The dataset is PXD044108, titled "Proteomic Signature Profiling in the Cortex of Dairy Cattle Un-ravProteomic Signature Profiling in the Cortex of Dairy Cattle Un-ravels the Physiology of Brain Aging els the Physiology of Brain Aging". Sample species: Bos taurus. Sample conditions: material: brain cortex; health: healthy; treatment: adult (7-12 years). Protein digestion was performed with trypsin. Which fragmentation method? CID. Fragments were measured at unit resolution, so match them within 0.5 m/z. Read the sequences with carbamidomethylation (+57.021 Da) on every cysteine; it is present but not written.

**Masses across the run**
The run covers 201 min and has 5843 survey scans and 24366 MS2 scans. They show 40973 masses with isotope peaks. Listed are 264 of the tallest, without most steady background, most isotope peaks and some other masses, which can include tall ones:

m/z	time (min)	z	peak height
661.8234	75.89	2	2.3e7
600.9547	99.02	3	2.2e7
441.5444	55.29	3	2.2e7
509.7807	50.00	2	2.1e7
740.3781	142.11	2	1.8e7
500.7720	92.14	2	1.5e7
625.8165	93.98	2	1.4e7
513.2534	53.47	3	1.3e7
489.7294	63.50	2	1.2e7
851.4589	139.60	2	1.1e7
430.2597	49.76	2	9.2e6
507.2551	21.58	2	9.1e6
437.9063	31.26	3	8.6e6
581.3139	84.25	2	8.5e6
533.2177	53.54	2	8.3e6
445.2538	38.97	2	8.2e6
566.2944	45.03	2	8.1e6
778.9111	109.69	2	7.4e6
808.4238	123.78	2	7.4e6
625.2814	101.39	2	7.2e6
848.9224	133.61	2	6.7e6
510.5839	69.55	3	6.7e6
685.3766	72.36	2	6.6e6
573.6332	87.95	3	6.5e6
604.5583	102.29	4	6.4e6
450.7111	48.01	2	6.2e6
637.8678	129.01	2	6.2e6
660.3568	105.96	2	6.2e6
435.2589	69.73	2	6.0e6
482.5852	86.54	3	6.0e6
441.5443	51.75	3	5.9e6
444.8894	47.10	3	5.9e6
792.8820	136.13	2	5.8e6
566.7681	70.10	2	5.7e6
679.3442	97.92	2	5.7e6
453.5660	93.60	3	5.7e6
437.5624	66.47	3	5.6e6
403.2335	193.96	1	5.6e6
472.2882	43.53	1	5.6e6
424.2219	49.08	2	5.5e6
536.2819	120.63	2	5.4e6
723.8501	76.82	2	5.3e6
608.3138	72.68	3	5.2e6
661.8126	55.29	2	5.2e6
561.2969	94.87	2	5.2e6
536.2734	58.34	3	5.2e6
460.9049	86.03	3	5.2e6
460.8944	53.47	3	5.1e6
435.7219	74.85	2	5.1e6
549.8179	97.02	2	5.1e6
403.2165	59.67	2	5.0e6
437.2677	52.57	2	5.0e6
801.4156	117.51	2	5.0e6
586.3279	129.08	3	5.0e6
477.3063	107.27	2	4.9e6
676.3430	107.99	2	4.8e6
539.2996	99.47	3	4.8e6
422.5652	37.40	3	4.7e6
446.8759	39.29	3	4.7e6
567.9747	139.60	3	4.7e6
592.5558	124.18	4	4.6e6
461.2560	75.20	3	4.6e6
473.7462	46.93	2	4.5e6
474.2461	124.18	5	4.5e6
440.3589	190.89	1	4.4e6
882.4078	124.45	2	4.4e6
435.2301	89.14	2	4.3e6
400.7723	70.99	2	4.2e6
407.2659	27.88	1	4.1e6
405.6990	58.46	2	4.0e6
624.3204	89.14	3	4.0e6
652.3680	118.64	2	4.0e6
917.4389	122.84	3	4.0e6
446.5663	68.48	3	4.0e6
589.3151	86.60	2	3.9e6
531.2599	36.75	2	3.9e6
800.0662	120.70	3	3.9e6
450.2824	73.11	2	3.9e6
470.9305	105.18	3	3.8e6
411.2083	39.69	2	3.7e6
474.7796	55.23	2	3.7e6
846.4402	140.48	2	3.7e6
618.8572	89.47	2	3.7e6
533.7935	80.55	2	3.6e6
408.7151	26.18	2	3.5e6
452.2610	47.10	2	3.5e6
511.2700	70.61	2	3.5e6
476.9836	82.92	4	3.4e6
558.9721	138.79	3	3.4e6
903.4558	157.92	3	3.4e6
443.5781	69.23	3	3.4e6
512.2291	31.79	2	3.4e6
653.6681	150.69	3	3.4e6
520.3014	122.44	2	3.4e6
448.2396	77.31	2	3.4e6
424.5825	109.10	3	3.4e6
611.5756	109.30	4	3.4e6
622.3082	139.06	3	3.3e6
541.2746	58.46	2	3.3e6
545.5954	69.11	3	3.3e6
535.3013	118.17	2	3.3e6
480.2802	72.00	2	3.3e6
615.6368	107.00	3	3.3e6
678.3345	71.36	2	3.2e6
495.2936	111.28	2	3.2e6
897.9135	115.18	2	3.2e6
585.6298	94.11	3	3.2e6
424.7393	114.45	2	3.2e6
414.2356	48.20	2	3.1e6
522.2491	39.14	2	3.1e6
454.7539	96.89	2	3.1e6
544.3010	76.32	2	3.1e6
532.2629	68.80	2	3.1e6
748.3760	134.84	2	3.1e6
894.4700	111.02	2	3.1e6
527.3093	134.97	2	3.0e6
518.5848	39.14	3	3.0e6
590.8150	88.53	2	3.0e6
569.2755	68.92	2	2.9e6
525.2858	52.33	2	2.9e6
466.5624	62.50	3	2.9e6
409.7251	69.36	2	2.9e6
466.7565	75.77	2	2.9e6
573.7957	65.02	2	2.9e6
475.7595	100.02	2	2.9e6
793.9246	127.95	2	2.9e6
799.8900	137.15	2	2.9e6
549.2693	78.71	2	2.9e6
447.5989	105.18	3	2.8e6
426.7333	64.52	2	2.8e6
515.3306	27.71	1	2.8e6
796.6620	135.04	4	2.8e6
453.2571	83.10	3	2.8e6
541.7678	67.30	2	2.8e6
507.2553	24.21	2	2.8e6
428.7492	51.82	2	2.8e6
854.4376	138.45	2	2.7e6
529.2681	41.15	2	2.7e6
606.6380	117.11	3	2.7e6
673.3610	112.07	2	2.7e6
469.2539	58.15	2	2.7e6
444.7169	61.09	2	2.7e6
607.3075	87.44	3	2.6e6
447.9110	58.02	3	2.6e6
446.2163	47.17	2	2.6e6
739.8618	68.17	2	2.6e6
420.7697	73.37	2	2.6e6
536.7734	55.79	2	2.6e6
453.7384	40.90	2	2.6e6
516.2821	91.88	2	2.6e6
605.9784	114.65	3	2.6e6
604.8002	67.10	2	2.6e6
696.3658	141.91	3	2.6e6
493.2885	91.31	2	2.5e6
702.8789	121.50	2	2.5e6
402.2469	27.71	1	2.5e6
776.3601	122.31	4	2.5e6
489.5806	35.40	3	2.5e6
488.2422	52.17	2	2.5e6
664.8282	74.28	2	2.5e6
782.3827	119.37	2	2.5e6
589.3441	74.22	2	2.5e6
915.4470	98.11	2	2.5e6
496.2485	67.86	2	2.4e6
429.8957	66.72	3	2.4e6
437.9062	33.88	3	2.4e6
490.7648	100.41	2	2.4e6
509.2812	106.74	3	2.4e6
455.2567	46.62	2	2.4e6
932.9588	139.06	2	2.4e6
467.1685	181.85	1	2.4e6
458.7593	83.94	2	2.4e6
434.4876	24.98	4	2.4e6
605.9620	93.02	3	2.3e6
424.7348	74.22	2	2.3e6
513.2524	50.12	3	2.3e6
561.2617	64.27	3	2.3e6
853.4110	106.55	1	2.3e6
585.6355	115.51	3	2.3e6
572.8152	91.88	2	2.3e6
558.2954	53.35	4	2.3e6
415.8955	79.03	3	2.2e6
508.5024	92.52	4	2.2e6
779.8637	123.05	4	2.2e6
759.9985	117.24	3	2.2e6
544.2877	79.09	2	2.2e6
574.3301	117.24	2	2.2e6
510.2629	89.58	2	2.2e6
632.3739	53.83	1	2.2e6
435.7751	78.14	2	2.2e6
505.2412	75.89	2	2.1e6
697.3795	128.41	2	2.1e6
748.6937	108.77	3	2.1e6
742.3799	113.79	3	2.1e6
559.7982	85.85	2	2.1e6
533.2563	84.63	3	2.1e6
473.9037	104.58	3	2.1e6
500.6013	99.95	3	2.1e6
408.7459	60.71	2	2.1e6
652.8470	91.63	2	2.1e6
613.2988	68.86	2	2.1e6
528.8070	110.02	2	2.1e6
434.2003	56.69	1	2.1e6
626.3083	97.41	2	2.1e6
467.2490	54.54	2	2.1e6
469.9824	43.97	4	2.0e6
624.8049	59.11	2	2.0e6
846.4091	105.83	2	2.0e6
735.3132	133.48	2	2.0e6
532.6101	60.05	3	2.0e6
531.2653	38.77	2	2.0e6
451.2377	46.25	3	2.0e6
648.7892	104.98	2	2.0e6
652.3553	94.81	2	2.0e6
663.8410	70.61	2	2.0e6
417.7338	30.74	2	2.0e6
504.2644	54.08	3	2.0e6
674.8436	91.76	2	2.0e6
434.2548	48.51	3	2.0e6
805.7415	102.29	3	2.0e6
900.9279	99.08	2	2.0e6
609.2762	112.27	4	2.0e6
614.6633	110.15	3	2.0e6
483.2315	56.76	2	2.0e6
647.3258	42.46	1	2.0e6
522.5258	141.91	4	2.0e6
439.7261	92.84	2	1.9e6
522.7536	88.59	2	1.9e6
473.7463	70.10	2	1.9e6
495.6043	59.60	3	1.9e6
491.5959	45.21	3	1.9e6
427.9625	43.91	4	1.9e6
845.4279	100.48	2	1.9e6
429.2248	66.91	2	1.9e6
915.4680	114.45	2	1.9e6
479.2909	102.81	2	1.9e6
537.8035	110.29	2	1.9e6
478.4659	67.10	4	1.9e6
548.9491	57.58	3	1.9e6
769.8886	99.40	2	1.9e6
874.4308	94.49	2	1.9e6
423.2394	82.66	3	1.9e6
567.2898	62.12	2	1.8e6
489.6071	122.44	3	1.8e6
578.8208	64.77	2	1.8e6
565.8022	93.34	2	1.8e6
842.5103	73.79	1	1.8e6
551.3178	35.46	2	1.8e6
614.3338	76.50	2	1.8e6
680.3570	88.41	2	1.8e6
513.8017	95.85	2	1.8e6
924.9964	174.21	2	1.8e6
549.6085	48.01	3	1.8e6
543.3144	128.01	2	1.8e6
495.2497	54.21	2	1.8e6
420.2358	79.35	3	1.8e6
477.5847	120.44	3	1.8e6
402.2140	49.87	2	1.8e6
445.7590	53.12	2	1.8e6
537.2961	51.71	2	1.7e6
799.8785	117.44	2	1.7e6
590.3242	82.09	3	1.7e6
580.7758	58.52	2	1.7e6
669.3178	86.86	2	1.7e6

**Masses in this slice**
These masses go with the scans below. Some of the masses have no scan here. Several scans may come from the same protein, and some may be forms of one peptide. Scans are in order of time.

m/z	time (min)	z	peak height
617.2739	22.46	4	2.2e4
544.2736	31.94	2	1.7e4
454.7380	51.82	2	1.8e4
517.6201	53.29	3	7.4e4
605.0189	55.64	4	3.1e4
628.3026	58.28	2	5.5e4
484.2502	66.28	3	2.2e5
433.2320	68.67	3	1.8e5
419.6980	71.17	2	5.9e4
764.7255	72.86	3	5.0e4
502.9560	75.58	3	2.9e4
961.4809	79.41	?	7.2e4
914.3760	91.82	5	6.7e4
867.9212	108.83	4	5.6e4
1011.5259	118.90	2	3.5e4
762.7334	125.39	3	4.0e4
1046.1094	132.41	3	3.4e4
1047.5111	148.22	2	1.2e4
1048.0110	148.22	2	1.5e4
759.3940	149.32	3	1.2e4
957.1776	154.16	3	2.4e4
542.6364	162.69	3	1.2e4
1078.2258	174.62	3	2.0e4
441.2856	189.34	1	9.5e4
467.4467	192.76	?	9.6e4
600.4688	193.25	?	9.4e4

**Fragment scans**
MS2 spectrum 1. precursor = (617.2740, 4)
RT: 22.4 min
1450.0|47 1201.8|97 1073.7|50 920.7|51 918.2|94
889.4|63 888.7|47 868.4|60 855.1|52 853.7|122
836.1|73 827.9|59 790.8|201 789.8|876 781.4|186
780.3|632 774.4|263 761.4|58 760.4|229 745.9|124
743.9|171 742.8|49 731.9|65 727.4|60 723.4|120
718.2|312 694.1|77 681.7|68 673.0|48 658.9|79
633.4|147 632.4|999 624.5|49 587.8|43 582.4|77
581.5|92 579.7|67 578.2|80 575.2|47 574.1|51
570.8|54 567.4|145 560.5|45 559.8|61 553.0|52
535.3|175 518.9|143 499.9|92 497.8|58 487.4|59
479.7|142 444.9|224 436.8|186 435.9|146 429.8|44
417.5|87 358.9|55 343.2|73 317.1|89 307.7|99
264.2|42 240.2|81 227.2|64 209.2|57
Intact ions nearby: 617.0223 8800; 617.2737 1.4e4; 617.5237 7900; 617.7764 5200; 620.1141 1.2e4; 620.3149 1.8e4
Sequence: KGEDGSGEKSEDQDDQKPGSSER via the M+1 peak (65%) or KGEDGSGEKSEDQDDQ[Deamidated]KPGSSER (10%) or KGEDGSGEKSEDQ[Deamidated]DDQKPGSSER (10%)
Matched peaks, assuming the first: 535.3: y(5), 632.4: y(6), 317.1: y(6)^2, 559.8: y(10)^2, 681.7: y(12)^2, 745.9: y(13)^2, 497.8: y(13)^3, 918.2: y(16)^2, 487.4: b(5), 553.0: b(11)^2, 731.9: b(14)^2, 435.9: b(9)-H2O^2 or y(8)-H2O^2, 444.9: b(9)^2 or y(8)^2, 760.4: y(7) or b(8), 789.8: y(14)^2 or b(15)^2, 853.7: y(15)^2 or b(16)^2, 633.4: y(6) isotope

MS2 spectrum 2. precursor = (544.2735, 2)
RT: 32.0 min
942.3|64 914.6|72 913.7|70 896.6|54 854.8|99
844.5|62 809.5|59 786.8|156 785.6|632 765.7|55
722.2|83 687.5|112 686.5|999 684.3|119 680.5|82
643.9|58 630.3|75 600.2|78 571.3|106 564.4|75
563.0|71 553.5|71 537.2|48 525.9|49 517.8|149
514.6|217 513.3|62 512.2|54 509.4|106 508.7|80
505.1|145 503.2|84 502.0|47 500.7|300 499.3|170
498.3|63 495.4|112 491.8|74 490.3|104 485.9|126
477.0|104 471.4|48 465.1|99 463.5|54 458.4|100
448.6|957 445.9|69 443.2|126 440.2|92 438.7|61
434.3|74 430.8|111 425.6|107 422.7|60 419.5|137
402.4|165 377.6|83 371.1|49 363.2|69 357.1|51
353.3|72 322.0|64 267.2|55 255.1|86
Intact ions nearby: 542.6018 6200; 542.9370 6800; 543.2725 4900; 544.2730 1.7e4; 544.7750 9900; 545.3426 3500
Sequence: SSQVDLSHSK (99%)
Matched peaks: 458.4: y(4), 571.3: y(5), 686.5: y(6), 785.6: y(7), 402.4: b(4), 630.3: b(6), 353.3: y(3)-H2O, 553.5: y(5)-H2O, 896.6: y(8)-NH3, 448.6: y(8)-H2O^2, 499.3: b(5)-H2O, 687.5: y(6) isotope, 786.8: y(7) isotope

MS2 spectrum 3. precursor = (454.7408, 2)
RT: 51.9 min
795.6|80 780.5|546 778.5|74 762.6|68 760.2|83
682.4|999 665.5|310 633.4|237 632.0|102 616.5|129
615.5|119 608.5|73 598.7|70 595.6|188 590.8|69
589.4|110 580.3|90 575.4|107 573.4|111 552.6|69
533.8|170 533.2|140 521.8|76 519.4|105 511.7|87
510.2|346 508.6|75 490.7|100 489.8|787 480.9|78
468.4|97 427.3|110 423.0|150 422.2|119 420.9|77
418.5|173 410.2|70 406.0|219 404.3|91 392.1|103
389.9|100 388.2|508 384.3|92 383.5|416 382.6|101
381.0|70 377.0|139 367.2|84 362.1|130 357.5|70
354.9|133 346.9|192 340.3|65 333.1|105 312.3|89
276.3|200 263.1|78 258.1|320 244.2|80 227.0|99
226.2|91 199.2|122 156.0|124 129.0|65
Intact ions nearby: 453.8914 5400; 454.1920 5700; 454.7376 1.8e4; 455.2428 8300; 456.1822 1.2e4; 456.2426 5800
Sequence: ILYENEK (85%) or KDLFEEK (5%)
Matched peaks, assuming the first: 276.3: y(2), 682.4: y(5), 795.6: y(6), 633.4: b(5), 762.6: b(6), 778.5: y(6)-NH3, 615.5: b(5)-H2O, 199.2: a(2), 519.4: b(4) or y(4)

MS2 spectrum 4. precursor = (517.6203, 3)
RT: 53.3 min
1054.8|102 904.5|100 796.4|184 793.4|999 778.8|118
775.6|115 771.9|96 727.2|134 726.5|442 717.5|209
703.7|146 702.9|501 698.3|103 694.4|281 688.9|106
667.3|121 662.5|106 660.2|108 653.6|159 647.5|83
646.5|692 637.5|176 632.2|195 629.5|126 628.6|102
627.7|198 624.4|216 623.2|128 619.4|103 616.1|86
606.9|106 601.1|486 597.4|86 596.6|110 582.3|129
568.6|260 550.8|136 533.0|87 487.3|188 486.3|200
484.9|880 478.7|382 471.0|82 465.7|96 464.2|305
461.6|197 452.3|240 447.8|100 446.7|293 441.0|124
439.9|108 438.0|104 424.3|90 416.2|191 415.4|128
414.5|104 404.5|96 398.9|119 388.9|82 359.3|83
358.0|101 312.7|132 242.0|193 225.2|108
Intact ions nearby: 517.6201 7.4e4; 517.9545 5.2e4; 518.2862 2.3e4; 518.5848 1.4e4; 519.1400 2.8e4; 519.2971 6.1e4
Sequence: VGGHYLKGDHAGVLK (99%)
Matched peaks: 359.3: y(3), 416.2: y(4), 487.3: y(5), 624.4: y(6), 312.7: y(6)^2, 796.4: y(8), 398.9: y(8)^2, 601.1: y(11)^2, 726.5: y(14)^2, 484.9: y(14)^3, 464.2: b(9)^2, 533.0: b(10)^2, 646.5: b(13)^2, 702.9: b(14)^2, 637.5: b(13)-H2O^2, 486.3: a(5)

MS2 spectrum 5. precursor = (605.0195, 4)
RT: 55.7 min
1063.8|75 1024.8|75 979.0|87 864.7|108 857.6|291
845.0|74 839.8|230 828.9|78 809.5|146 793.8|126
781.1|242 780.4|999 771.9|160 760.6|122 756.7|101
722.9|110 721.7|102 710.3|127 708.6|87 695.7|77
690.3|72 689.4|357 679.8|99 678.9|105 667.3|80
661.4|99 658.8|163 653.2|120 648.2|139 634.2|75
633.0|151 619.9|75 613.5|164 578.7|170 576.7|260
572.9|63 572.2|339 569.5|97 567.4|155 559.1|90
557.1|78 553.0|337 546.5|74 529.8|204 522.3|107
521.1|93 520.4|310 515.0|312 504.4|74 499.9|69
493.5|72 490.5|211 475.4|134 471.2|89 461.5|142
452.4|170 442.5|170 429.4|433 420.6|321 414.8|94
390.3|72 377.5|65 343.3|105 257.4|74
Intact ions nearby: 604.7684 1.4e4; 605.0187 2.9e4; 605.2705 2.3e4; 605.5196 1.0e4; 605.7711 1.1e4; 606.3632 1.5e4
Sequence: ADQHGKPYCVCQDPASCPPTK via the M+1 peak (90%)
Matched peaks: 442.5: y(4), 689.4: y(6), 857.6: y(8), 429.4: y(8)^2, 452.4: b(4), 722.9: b(12)^2, 780.4: b(13)^2, 828.9: b(14)^2, 864.7: b(15)^2, 760.6: y(7) or y(13)^2, 690.3: y(6) isotope

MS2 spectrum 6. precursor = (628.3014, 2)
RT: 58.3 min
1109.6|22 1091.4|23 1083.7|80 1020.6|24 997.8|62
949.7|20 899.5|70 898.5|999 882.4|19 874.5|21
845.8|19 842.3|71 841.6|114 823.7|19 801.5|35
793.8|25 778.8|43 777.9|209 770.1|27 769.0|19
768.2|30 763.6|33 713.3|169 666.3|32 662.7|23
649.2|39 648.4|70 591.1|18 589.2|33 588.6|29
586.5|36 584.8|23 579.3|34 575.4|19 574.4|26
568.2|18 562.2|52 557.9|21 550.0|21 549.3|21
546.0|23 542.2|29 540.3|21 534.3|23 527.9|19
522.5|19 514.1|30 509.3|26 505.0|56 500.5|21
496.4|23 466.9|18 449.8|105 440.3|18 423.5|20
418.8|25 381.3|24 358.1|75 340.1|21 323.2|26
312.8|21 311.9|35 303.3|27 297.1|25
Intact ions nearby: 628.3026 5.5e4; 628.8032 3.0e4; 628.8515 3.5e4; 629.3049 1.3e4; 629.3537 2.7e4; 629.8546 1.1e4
Sequence: ATGQPYEQYAK (90%)
Matched peaks: 381.3: y(3), 509.3: y(4), 801.5: y(6), 898.5: y(7), 449.8: y(7)^2, 1083.7: y(9), 358.1: b(4), 1109.6: b(10), 1020.6: b(9)-H2O, 899.5: y(7) isotope

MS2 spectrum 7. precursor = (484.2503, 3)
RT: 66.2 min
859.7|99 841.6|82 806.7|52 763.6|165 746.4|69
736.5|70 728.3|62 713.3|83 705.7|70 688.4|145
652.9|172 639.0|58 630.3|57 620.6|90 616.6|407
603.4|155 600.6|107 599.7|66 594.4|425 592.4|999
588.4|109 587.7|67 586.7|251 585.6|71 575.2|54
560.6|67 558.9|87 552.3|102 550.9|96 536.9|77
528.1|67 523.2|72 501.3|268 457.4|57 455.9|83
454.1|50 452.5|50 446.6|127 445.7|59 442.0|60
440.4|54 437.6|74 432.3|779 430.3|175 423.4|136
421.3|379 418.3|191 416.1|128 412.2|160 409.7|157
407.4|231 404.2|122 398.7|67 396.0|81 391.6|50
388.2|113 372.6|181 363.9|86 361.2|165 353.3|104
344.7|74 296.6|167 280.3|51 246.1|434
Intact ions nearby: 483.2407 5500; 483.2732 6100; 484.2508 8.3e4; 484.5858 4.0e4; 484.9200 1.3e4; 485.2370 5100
Sequence: STVGLQCLRSDSK (80%)
Matched peaks: 592.4: y(5), 353.3: y(6)^2, 746.4: b(7), 652.9: b(12)^2, 421.3: b(8)-H2O^2, 430.3: b(8)^2 or a(5)

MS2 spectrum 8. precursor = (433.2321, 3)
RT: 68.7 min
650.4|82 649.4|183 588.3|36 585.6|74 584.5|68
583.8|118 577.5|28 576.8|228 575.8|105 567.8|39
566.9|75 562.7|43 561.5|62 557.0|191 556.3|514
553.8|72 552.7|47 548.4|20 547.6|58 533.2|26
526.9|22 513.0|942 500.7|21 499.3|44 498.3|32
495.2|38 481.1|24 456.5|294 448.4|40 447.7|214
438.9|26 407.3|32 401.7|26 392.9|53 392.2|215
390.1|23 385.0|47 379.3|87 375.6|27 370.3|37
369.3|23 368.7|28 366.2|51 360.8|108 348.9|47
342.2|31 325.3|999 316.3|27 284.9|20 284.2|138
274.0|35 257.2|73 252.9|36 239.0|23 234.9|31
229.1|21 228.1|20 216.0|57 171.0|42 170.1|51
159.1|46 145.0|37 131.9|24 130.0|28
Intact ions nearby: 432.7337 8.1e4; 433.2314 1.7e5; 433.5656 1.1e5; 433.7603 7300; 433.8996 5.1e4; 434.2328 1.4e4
Sequence: WSLQSEVHRR (99%)
Matched peaks: 284.2: y(4)^2, 392.2: y(6)^2, 456.5: y(7)^2, 513.0: y(8)^2, 556.3: y(9)^2, 274.0: b(2), 447.7: y(7)-NH3^2 or y(7)-H2O^2

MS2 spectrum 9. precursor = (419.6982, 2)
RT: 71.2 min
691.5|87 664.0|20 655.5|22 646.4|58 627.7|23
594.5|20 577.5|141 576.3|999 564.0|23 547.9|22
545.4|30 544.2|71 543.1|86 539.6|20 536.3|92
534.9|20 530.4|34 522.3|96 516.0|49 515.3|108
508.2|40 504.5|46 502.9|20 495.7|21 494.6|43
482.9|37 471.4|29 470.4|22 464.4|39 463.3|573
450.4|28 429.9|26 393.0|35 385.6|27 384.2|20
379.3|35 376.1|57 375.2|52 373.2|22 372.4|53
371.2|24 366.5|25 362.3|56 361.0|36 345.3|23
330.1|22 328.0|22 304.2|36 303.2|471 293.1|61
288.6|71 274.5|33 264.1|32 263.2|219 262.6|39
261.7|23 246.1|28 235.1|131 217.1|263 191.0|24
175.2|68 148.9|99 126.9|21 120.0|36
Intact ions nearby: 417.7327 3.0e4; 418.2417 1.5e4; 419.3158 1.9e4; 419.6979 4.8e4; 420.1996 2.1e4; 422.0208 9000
Sequence: FDLCGAR (99%)
Matched peaks: 175.2: y(1), 246.1: y(2), 303.2: y(3), 463.3: y(4), 576.3: y(5), 691.5: y(6), 263.2: b(2), 536.3: b(4), 646.4: b(6)-H2O, 235.1: a(2), 464.4: y(4) isotope, 577.5: y(5) isotope

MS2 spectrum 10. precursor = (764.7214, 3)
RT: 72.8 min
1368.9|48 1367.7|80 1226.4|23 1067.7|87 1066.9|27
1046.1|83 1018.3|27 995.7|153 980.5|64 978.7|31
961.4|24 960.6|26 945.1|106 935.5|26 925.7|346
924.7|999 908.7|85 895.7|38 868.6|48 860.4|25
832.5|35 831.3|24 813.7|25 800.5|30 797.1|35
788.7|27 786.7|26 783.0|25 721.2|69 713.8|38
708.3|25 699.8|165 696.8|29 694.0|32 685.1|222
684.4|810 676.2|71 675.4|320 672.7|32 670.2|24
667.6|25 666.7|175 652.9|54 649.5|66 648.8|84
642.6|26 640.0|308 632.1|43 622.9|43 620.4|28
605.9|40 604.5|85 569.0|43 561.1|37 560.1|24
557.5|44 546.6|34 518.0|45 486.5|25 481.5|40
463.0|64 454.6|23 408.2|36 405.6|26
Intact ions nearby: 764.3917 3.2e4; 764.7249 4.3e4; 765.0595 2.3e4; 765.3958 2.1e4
Sequence: AGHPPGSYTQ[Deamidated]ASAAAPQPVVASAR (55%) or AGHPPGSYTQASAAAPQ[Deamidated]PVVASAR (10%)
Matched peaks, assuming the first: 699.8: y(7), 924.7: y(9), 995.7: y(10), 1066.9: y(11), 648.8: y(14)^2, 604.5: b(7), 868.6: b(9), 649.5: b(14)^2, 685.1: b(15)^2, 895.7: b(19)^2, 945.1: b(20)^2, 486.5: y(5)-NH3, 978.7: y(10)-NH3, 925.7: y(9) isotope

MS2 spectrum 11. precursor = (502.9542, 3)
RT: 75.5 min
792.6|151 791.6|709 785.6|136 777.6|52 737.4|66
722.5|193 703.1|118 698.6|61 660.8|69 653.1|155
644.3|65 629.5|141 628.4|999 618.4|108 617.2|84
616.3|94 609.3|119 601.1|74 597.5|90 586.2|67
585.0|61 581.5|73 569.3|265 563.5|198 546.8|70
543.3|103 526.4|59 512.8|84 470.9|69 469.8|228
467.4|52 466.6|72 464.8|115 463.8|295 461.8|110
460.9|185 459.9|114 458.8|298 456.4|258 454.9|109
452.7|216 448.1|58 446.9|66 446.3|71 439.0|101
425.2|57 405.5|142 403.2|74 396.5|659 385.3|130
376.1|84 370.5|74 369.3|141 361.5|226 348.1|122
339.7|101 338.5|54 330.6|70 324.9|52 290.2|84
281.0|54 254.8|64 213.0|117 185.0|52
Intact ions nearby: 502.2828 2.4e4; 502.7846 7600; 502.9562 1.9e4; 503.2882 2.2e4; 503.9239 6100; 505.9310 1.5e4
Sequence: DRVLTHSELAPLR (99%)
Matched peaks: 385.3: y(3), 456.4: y(4), 698.6: y(6), 785.6: y(7), 618.4: y(11)^2, 722.5: b(6), 405.5: b(7)^2, 469.8: b(8)^2, 526.4: b(9)^2, 791.6: b(7)-H2O, 396.5: b(7)-H2O^2, 569.3: y(5) or y(10)^2, 792.6: b(7)-H2O isotope

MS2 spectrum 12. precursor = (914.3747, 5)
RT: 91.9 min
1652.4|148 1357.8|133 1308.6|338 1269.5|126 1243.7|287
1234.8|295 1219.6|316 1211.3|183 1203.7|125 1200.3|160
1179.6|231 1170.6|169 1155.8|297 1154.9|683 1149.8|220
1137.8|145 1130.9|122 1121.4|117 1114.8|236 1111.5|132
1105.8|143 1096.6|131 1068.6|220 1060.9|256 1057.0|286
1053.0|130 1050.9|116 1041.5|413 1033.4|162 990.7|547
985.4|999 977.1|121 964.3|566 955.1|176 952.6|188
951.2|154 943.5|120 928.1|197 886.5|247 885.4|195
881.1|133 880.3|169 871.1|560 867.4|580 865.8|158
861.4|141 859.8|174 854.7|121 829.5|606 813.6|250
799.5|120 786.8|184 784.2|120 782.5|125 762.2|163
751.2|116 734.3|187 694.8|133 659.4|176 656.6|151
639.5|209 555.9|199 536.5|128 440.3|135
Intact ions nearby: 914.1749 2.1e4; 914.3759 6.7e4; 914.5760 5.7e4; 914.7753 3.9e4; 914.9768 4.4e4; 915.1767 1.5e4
Sequence: SSQVDLSHSKQDEEQEVWDEEINNDDDDDCKDDEDEVR via the M+1 peak (40%) or SSQVDLSHSKQDEEQEVWDEEIN[Deamidated]NDDDDDCKDDEDEVR (10%) or SSQVDLSHSKQDEEQEVWDEEINN[Deamidated]DDDDDCKDDEDEVR (10%) or SSQVDLSHSKQDEEQ[Deamidated]EVWDEEINNDDDDDCKDDEDEVR (10%)
Matched peaks, assuming the first: 762.2: y(6), 871.1: y(14)^2, 928.1: y(15)^2, 964.3: b(17)^2, 1057.0: b(18)^2, 1114.8: b(19)^2, 1243.7: b(21)^2, 829.5: b(21)^3, 867.4: b(22)^3, 1269.5: b(32)^3, 1234.8: b(21)-H2O^2, 1041.5: y(17)^2 or a(10)

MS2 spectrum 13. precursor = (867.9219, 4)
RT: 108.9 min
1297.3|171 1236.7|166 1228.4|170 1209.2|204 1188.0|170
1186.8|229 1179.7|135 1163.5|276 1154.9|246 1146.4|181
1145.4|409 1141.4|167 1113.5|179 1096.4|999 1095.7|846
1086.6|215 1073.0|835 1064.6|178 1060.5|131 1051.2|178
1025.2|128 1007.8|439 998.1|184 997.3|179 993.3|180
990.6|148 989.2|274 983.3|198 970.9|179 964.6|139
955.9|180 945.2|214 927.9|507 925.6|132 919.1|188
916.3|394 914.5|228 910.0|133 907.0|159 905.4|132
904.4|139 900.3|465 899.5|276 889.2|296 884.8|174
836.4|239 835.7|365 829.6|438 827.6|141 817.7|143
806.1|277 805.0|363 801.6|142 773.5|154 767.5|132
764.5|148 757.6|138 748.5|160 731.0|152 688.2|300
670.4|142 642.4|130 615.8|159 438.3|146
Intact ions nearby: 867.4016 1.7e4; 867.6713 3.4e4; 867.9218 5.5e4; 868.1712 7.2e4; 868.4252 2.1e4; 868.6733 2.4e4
Sequence: unknown

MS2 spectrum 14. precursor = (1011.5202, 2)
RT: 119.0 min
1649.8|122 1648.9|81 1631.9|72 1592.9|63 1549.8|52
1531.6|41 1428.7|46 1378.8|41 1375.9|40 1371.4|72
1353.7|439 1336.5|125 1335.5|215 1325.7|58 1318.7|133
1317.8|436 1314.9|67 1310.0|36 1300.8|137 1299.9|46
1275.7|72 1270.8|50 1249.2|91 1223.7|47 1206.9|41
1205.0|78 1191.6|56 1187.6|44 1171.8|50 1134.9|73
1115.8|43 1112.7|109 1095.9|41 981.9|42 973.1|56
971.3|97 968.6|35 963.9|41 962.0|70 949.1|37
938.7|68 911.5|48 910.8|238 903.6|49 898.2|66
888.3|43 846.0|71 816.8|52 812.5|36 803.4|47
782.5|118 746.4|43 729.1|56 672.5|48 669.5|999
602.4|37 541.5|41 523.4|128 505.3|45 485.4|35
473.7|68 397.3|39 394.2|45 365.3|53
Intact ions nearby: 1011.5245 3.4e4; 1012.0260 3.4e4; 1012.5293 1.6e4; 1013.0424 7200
Sequence: TTGLGTSEYNSEIPVVNLK (90%)
Matched peaks: 669.5: y(6), 782.5: y(7), 911.5: y(8), 1112.7: y(10), 1275.7: y(11), 1592.9: y(14), 1649.8: y(15), 910.8: y(17)^2, 1353.7: b(13), 1549.8: b(15), 1648.9: b(16), 1223.7: b(12)-NH3, 1335.5: b(13)-H2O, 1325.7: a(13), 1336.5: b(13)-H2O isotope

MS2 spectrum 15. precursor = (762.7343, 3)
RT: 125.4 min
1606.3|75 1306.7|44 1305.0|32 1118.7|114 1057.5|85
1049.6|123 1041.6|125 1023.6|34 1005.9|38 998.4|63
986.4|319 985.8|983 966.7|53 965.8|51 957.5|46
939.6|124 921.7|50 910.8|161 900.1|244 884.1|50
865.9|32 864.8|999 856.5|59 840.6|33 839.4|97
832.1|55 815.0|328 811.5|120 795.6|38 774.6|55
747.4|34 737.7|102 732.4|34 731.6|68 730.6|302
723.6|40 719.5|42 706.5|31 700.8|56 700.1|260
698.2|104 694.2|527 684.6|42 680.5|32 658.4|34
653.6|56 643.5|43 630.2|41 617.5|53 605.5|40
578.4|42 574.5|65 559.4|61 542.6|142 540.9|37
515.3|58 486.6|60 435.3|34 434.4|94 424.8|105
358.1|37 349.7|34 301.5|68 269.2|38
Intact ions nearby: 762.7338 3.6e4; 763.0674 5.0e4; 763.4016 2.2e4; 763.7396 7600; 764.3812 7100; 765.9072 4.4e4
Sequence: TSQGNAVNPIWEEEPIVFKK (90%)
Matched peaks: 1118.7: y(9), 815.0: y(13)^2, 864.8: y(14)^2, 900.1: y(15)^2, 985.8: y(17)^2, 1049.6: y(18)^2, 700.1: y(18)^3, 559.4: b(6), 658.4: b(7), 694.2: y(18)-H2O^3

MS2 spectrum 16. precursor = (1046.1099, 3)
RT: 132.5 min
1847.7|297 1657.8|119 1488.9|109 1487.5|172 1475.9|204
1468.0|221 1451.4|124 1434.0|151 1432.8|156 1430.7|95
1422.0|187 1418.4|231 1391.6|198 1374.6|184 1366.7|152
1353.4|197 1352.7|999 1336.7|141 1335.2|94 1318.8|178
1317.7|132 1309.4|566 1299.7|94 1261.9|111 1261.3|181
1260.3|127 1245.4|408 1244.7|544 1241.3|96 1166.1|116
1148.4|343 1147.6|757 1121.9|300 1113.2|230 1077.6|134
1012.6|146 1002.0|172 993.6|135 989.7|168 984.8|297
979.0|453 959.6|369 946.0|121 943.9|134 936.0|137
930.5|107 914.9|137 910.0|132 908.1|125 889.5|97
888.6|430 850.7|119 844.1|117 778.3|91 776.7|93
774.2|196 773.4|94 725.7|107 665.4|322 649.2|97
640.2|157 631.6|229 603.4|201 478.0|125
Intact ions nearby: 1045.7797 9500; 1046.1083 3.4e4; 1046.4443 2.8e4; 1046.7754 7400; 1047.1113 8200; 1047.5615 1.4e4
Sequence: NADMSEDMQQDAVDCATQAMEKYNIEK via the M+1 peak (40%) or NADMSEDMQQ[Deamidated]DAVDCATQAMEKYNIEK (15%) or NADMSEDMQ[Deamidated]QDAVDCATQAMEKYNIEK (15%) or N[Deamidated]ADMSEDMQQDAVDCATQAMEKYNIEK (10%)
Matched peaks, assuming the first: 850.7: y(14)^2, 936.0: y(16)^2, 993.6: y(17)^2, 1121.9: y(19)^2, 1244.7: y(21)^2, 1309.4: y(22)^2, 1352.7: y(23)^2, 946.0: y(24)^3, 1475.9: y(25)^2, 1430.7: b(25)^2, 1336.7: y(11)-H2O or b(12)

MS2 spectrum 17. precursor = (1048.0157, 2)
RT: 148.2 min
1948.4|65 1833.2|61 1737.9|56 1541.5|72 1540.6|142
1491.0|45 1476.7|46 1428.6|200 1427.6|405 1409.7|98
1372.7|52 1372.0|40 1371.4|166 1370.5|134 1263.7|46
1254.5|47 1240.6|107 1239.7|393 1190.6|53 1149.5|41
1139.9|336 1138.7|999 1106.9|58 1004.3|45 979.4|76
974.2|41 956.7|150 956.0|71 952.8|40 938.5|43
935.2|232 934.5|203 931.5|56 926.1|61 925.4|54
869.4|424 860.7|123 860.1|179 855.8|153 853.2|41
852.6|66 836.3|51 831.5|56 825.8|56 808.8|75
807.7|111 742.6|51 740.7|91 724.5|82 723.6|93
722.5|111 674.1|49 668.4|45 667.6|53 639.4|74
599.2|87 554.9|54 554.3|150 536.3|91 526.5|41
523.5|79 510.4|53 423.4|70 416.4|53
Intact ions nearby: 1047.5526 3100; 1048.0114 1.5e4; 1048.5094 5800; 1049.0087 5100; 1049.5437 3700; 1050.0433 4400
Sequence: LLMPVLGMTPADDFCQGTK via the M+1 peak (99%)
Matched peaks: 1138.7: y(10), 1239.7: y(11), 1370.5: y(12), 1427.6: y(13), 1540.6: y(14), 869.4: y(16)^2, 934.5: y(17)^2, 554.3: b(5), 667.6: b(6), 855.8: b(8), 956.7: b(9), 416.4: y(4)-NH3, 722.5: y(6)-H2O, 1409.7: y(13)-H2O, 860.1: y(16)-H2O^2, 536.3: b(5)-H2O, 938.5: b(9)-H2O, 1106.9: b(11)-H2O, 526.5: a(5), 639.4: a(6), 1139.9: y(10) isotope, 1240.6: y(11) isotope, 1428.6: y(13) isotope, 1541.5: y(14) isotope

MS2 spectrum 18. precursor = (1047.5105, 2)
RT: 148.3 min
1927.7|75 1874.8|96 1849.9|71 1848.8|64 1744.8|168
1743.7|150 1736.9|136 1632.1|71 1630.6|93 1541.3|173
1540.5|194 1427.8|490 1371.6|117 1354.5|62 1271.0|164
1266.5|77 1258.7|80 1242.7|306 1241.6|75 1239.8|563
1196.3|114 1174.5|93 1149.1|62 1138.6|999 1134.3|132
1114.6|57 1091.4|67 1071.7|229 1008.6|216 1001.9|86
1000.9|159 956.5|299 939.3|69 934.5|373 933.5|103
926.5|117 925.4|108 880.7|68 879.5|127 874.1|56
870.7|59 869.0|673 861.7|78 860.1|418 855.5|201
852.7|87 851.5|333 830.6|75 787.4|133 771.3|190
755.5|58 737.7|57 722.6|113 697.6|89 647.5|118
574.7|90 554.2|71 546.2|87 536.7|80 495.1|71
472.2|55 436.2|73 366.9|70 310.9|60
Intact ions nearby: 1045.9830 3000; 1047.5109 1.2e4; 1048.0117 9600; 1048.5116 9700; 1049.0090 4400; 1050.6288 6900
Sequence: LLMPVLGMTPADDFCQGTK (90%)
Matched peaks: 1138.6: y(10), 1427.8: y(13), 1540.5: y(14), 771.3: y(14)^2, 1736.9: y(16), 869.0: y(16)^2, 934.5: y(17)^2, 956.5: b(9), 860.1: y(16)-H2O^2, 855.5: y(7) or b(8), 1239.8: y(11) or b(12)

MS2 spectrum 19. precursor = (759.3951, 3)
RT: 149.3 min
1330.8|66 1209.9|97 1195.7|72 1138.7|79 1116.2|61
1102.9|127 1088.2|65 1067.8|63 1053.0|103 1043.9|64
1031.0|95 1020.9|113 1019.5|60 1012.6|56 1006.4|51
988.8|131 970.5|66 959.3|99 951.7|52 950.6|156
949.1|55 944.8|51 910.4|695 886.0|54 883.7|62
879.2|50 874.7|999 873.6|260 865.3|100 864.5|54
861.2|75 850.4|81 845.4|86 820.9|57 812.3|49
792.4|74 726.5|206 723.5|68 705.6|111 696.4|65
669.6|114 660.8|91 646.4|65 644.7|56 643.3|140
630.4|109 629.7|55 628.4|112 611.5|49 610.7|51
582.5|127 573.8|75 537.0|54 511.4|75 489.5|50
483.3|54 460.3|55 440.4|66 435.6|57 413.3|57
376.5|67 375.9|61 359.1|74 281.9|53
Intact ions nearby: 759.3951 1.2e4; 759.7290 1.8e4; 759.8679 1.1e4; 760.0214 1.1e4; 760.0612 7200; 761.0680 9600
Sequence: ATDAVAPQLSLANCFEVLSAAK (99%)
Matched peaks: 376.5: y(4), 489.5: y(5), 864.5: y(8), 1209.9: y(11), 705.6: y(13)^2, 874.7: y(16)^2, 910.4: y(17)^2, 1053.0: y(20)^2, 1067.8: b(11), 440.4: b(5)-H2O, 511.4: b(6)-H2O, 726.5: a(8)

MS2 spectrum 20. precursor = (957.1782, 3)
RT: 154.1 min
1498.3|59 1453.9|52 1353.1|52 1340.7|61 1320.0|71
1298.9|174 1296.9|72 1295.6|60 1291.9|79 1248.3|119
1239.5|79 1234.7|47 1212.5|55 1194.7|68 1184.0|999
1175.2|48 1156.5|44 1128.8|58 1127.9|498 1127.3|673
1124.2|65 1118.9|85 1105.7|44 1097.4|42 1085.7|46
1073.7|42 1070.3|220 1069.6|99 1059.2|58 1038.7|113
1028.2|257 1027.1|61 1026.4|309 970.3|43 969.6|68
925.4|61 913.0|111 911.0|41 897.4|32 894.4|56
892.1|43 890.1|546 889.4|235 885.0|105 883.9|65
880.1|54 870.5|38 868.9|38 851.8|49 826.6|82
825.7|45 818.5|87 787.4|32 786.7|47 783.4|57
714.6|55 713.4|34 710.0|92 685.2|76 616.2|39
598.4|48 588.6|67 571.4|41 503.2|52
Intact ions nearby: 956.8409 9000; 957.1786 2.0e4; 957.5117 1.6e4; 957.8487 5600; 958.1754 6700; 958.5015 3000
Sequence: MAATQIDSLCPQVINAALTLAARPQSK via the M+1 peak (30%) or MAATQIDSLCPQ[Deamidated]VINAALTLAARPQSK (10%)
Matched peaks, assuming the first: 870.5: y(8), 1340.7: y(13), 1453.9: y(14), 889.4: y(17)^2, 969.6: y(18)^2, 1026.4: y(19)^2, 1069.6: y(20)^2, 1127.3: y(21)^2, 1184.0: y(22)^2, 503.2: b(5), 616.2: b(6), 818.5: b(8), 1127.9: b(22)^2

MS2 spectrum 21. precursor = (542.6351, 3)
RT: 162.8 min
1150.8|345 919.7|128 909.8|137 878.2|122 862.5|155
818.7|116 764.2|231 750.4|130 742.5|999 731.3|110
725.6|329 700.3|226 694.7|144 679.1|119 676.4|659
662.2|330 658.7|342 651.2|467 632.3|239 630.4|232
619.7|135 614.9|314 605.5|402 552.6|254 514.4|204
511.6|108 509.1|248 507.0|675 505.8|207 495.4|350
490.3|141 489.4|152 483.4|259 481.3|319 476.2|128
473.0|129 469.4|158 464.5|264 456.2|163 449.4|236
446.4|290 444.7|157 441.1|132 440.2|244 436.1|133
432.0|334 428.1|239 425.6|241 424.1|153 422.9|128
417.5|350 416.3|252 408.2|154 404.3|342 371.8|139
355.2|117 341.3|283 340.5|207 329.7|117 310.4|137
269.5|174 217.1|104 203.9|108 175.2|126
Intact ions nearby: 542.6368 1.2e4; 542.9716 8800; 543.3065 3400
Sequence: AAPALAGVLWAELSEK (99%)
Matched peaks: 605.5: y(5), 676.4: y(6), 862.5: y(7), 432.0: y(7)^2, 658.7: y(12)^2, 742.5: y(14)^2, 495.4: b(6), 511.6: b(11)^2, 1150.8: b(12), 632.3: b(13)^2, 476.2: y(4) or b(10)^2

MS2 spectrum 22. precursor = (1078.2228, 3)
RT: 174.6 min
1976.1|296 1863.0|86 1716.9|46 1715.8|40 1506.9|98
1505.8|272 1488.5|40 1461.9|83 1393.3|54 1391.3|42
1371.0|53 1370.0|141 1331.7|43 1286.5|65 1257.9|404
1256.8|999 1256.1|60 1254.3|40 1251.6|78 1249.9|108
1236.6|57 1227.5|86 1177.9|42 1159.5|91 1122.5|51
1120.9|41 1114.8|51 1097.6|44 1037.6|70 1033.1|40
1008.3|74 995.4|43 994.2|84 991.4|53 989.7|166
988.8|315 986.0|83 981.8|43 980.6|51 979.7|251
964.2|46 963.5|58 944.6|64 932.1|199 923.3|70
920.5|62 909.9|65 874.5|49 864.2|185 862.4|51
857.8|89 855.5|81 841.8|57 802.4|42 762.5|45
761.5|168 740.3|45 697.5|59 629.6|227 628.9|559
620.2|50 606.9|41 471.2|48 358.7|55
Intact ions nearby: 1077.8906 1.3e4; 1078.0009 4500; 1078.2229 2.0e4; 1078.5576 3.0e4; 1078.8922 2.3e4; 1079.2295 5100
Sequence: AEDASKFELCQLLPLFLPPTTVPSECLR via the M+1 peak (90%)
Matched peaks: 761.5: y(6), 1159.5: y(10), 1256.8: y(11), 628.9: y(11)^2, 1370.0: y(12), 864.2: y(15)^2, 991.4: b(9), 1505.8: b(13), 1715.8: b(15), 1863.0: b(16), 932.1: b(16)^2, 1976.1: b(17), 988.8: b(17)^2, 944.6: y(8)-NH3, 979.7: b(17)-H2O^2, 963.5: a(9), 1227.5: b(22)-H2O^2 or b(22)-NH3^2, 762.5: y(6) isotope, 1257.9: y(11) isotope, 1371.0: y(12) isotope, 1506.9: b(13) isotope, 1716.9: b(15) isotope

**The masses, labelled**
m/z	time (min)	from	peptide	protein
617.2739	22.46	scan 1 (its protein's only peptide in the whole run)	KGEDGSGEKSEDQDDQKPGSSER via the M+1 peak (modification uncertain)	SAFB (rests on one peptide)
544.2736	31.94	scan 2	SSQVDLSHSK	ERMN
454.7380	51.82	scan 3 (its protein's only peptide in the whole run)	ILYENEK	MARCHF8 (rests on one peptide)
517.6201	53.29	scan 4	VGGHYLKGDHAGVLK	FSCN1
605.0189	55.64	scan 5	ADQHGKPYCVCQDPASCPPTK via the M+1 peak	SPARCL1
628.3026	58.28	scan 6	ATGQPYEQYAK	DNAJC6
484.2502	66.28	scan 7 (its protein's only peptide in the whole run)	STVGLQCLRSDSK (uncertain)	SH3BP4, if the peptide is right (rests on one peptide)
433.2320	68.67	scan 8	WSLQSEVHRR	FSCN1
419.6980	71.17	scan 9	FDLCGAR	KBTBD11
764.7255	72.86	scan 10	AGHPPGSYTQ[Deamidated]ASAAAPQPVVASAR (uncertain)	RPH3A, if the peptide is right
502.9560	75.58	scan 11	DRVLTHSELAPLR	SPARCL1
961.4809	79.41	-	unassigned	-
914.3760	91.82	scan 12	SSQVDLSHSKQDEEQEVWDEEINNDDDDDCKDDEDEVR via the M+1 peak (only a guess)	ERMN, if the peptide is right
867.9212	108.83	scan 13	unassigned	-
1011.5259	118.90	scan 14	TTGLGTSEYNSEIPVVNLK	RTN3
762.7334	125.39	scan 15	TSQGNAVNPIWEEEPIVFKK	PLCB1
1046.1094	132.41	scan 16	NADMSEDMQQDAVDCATQAMEKYNIEK via the M+1 peak (modification uncertain)	DYNLL2
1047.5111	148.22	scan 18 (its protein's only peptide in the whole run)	LLMPVLGMTPADDFCQGTK	DPYSL4 (rests on one peptide)
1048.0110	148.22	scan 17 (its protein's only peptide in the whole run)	LLMPVLGMTPADDFCQGTK via the M+1 peak	DPYSL4 (rests on one peptide)
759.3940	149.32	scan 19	ATDAVAPQLSLANCFEVLSAAK	KBTBD11
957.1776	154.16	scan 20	MAATQIDSLCPQVINAALTLAARPQSK via the M+1 peak (only a guess)	CTNNA2, if the peptide is right
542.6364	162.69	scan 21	AAPALAGVLWAELSEK	STK32C
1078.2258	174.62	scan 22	AEDASKFELCQLLPLFLPPTTVPSECLR via the M+1 peak	NCDN
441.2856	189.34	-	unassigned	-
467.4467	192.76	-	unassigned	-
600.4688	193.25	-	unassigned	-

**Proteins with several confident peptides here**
- Scans 4 and 8: 2 peptides of Fascin (FSCN1, Q3MHK9). These scans cover residues 101-110 and 465-479 of its 493 residues.
- Scans 5 and 11: 2 peptides of SPARC-like protein 1 (SPARCL1, Q3SYW7). These scans cover residues 436-456 and 595-607 of its 654 residues.
- Scans 9 and 19: 2 peptides of Kelch repeat and BTB domain containing 11 (KBTBD11, E1BF13). These scans cover residues 236-257 and 518-524 of its 641 residues.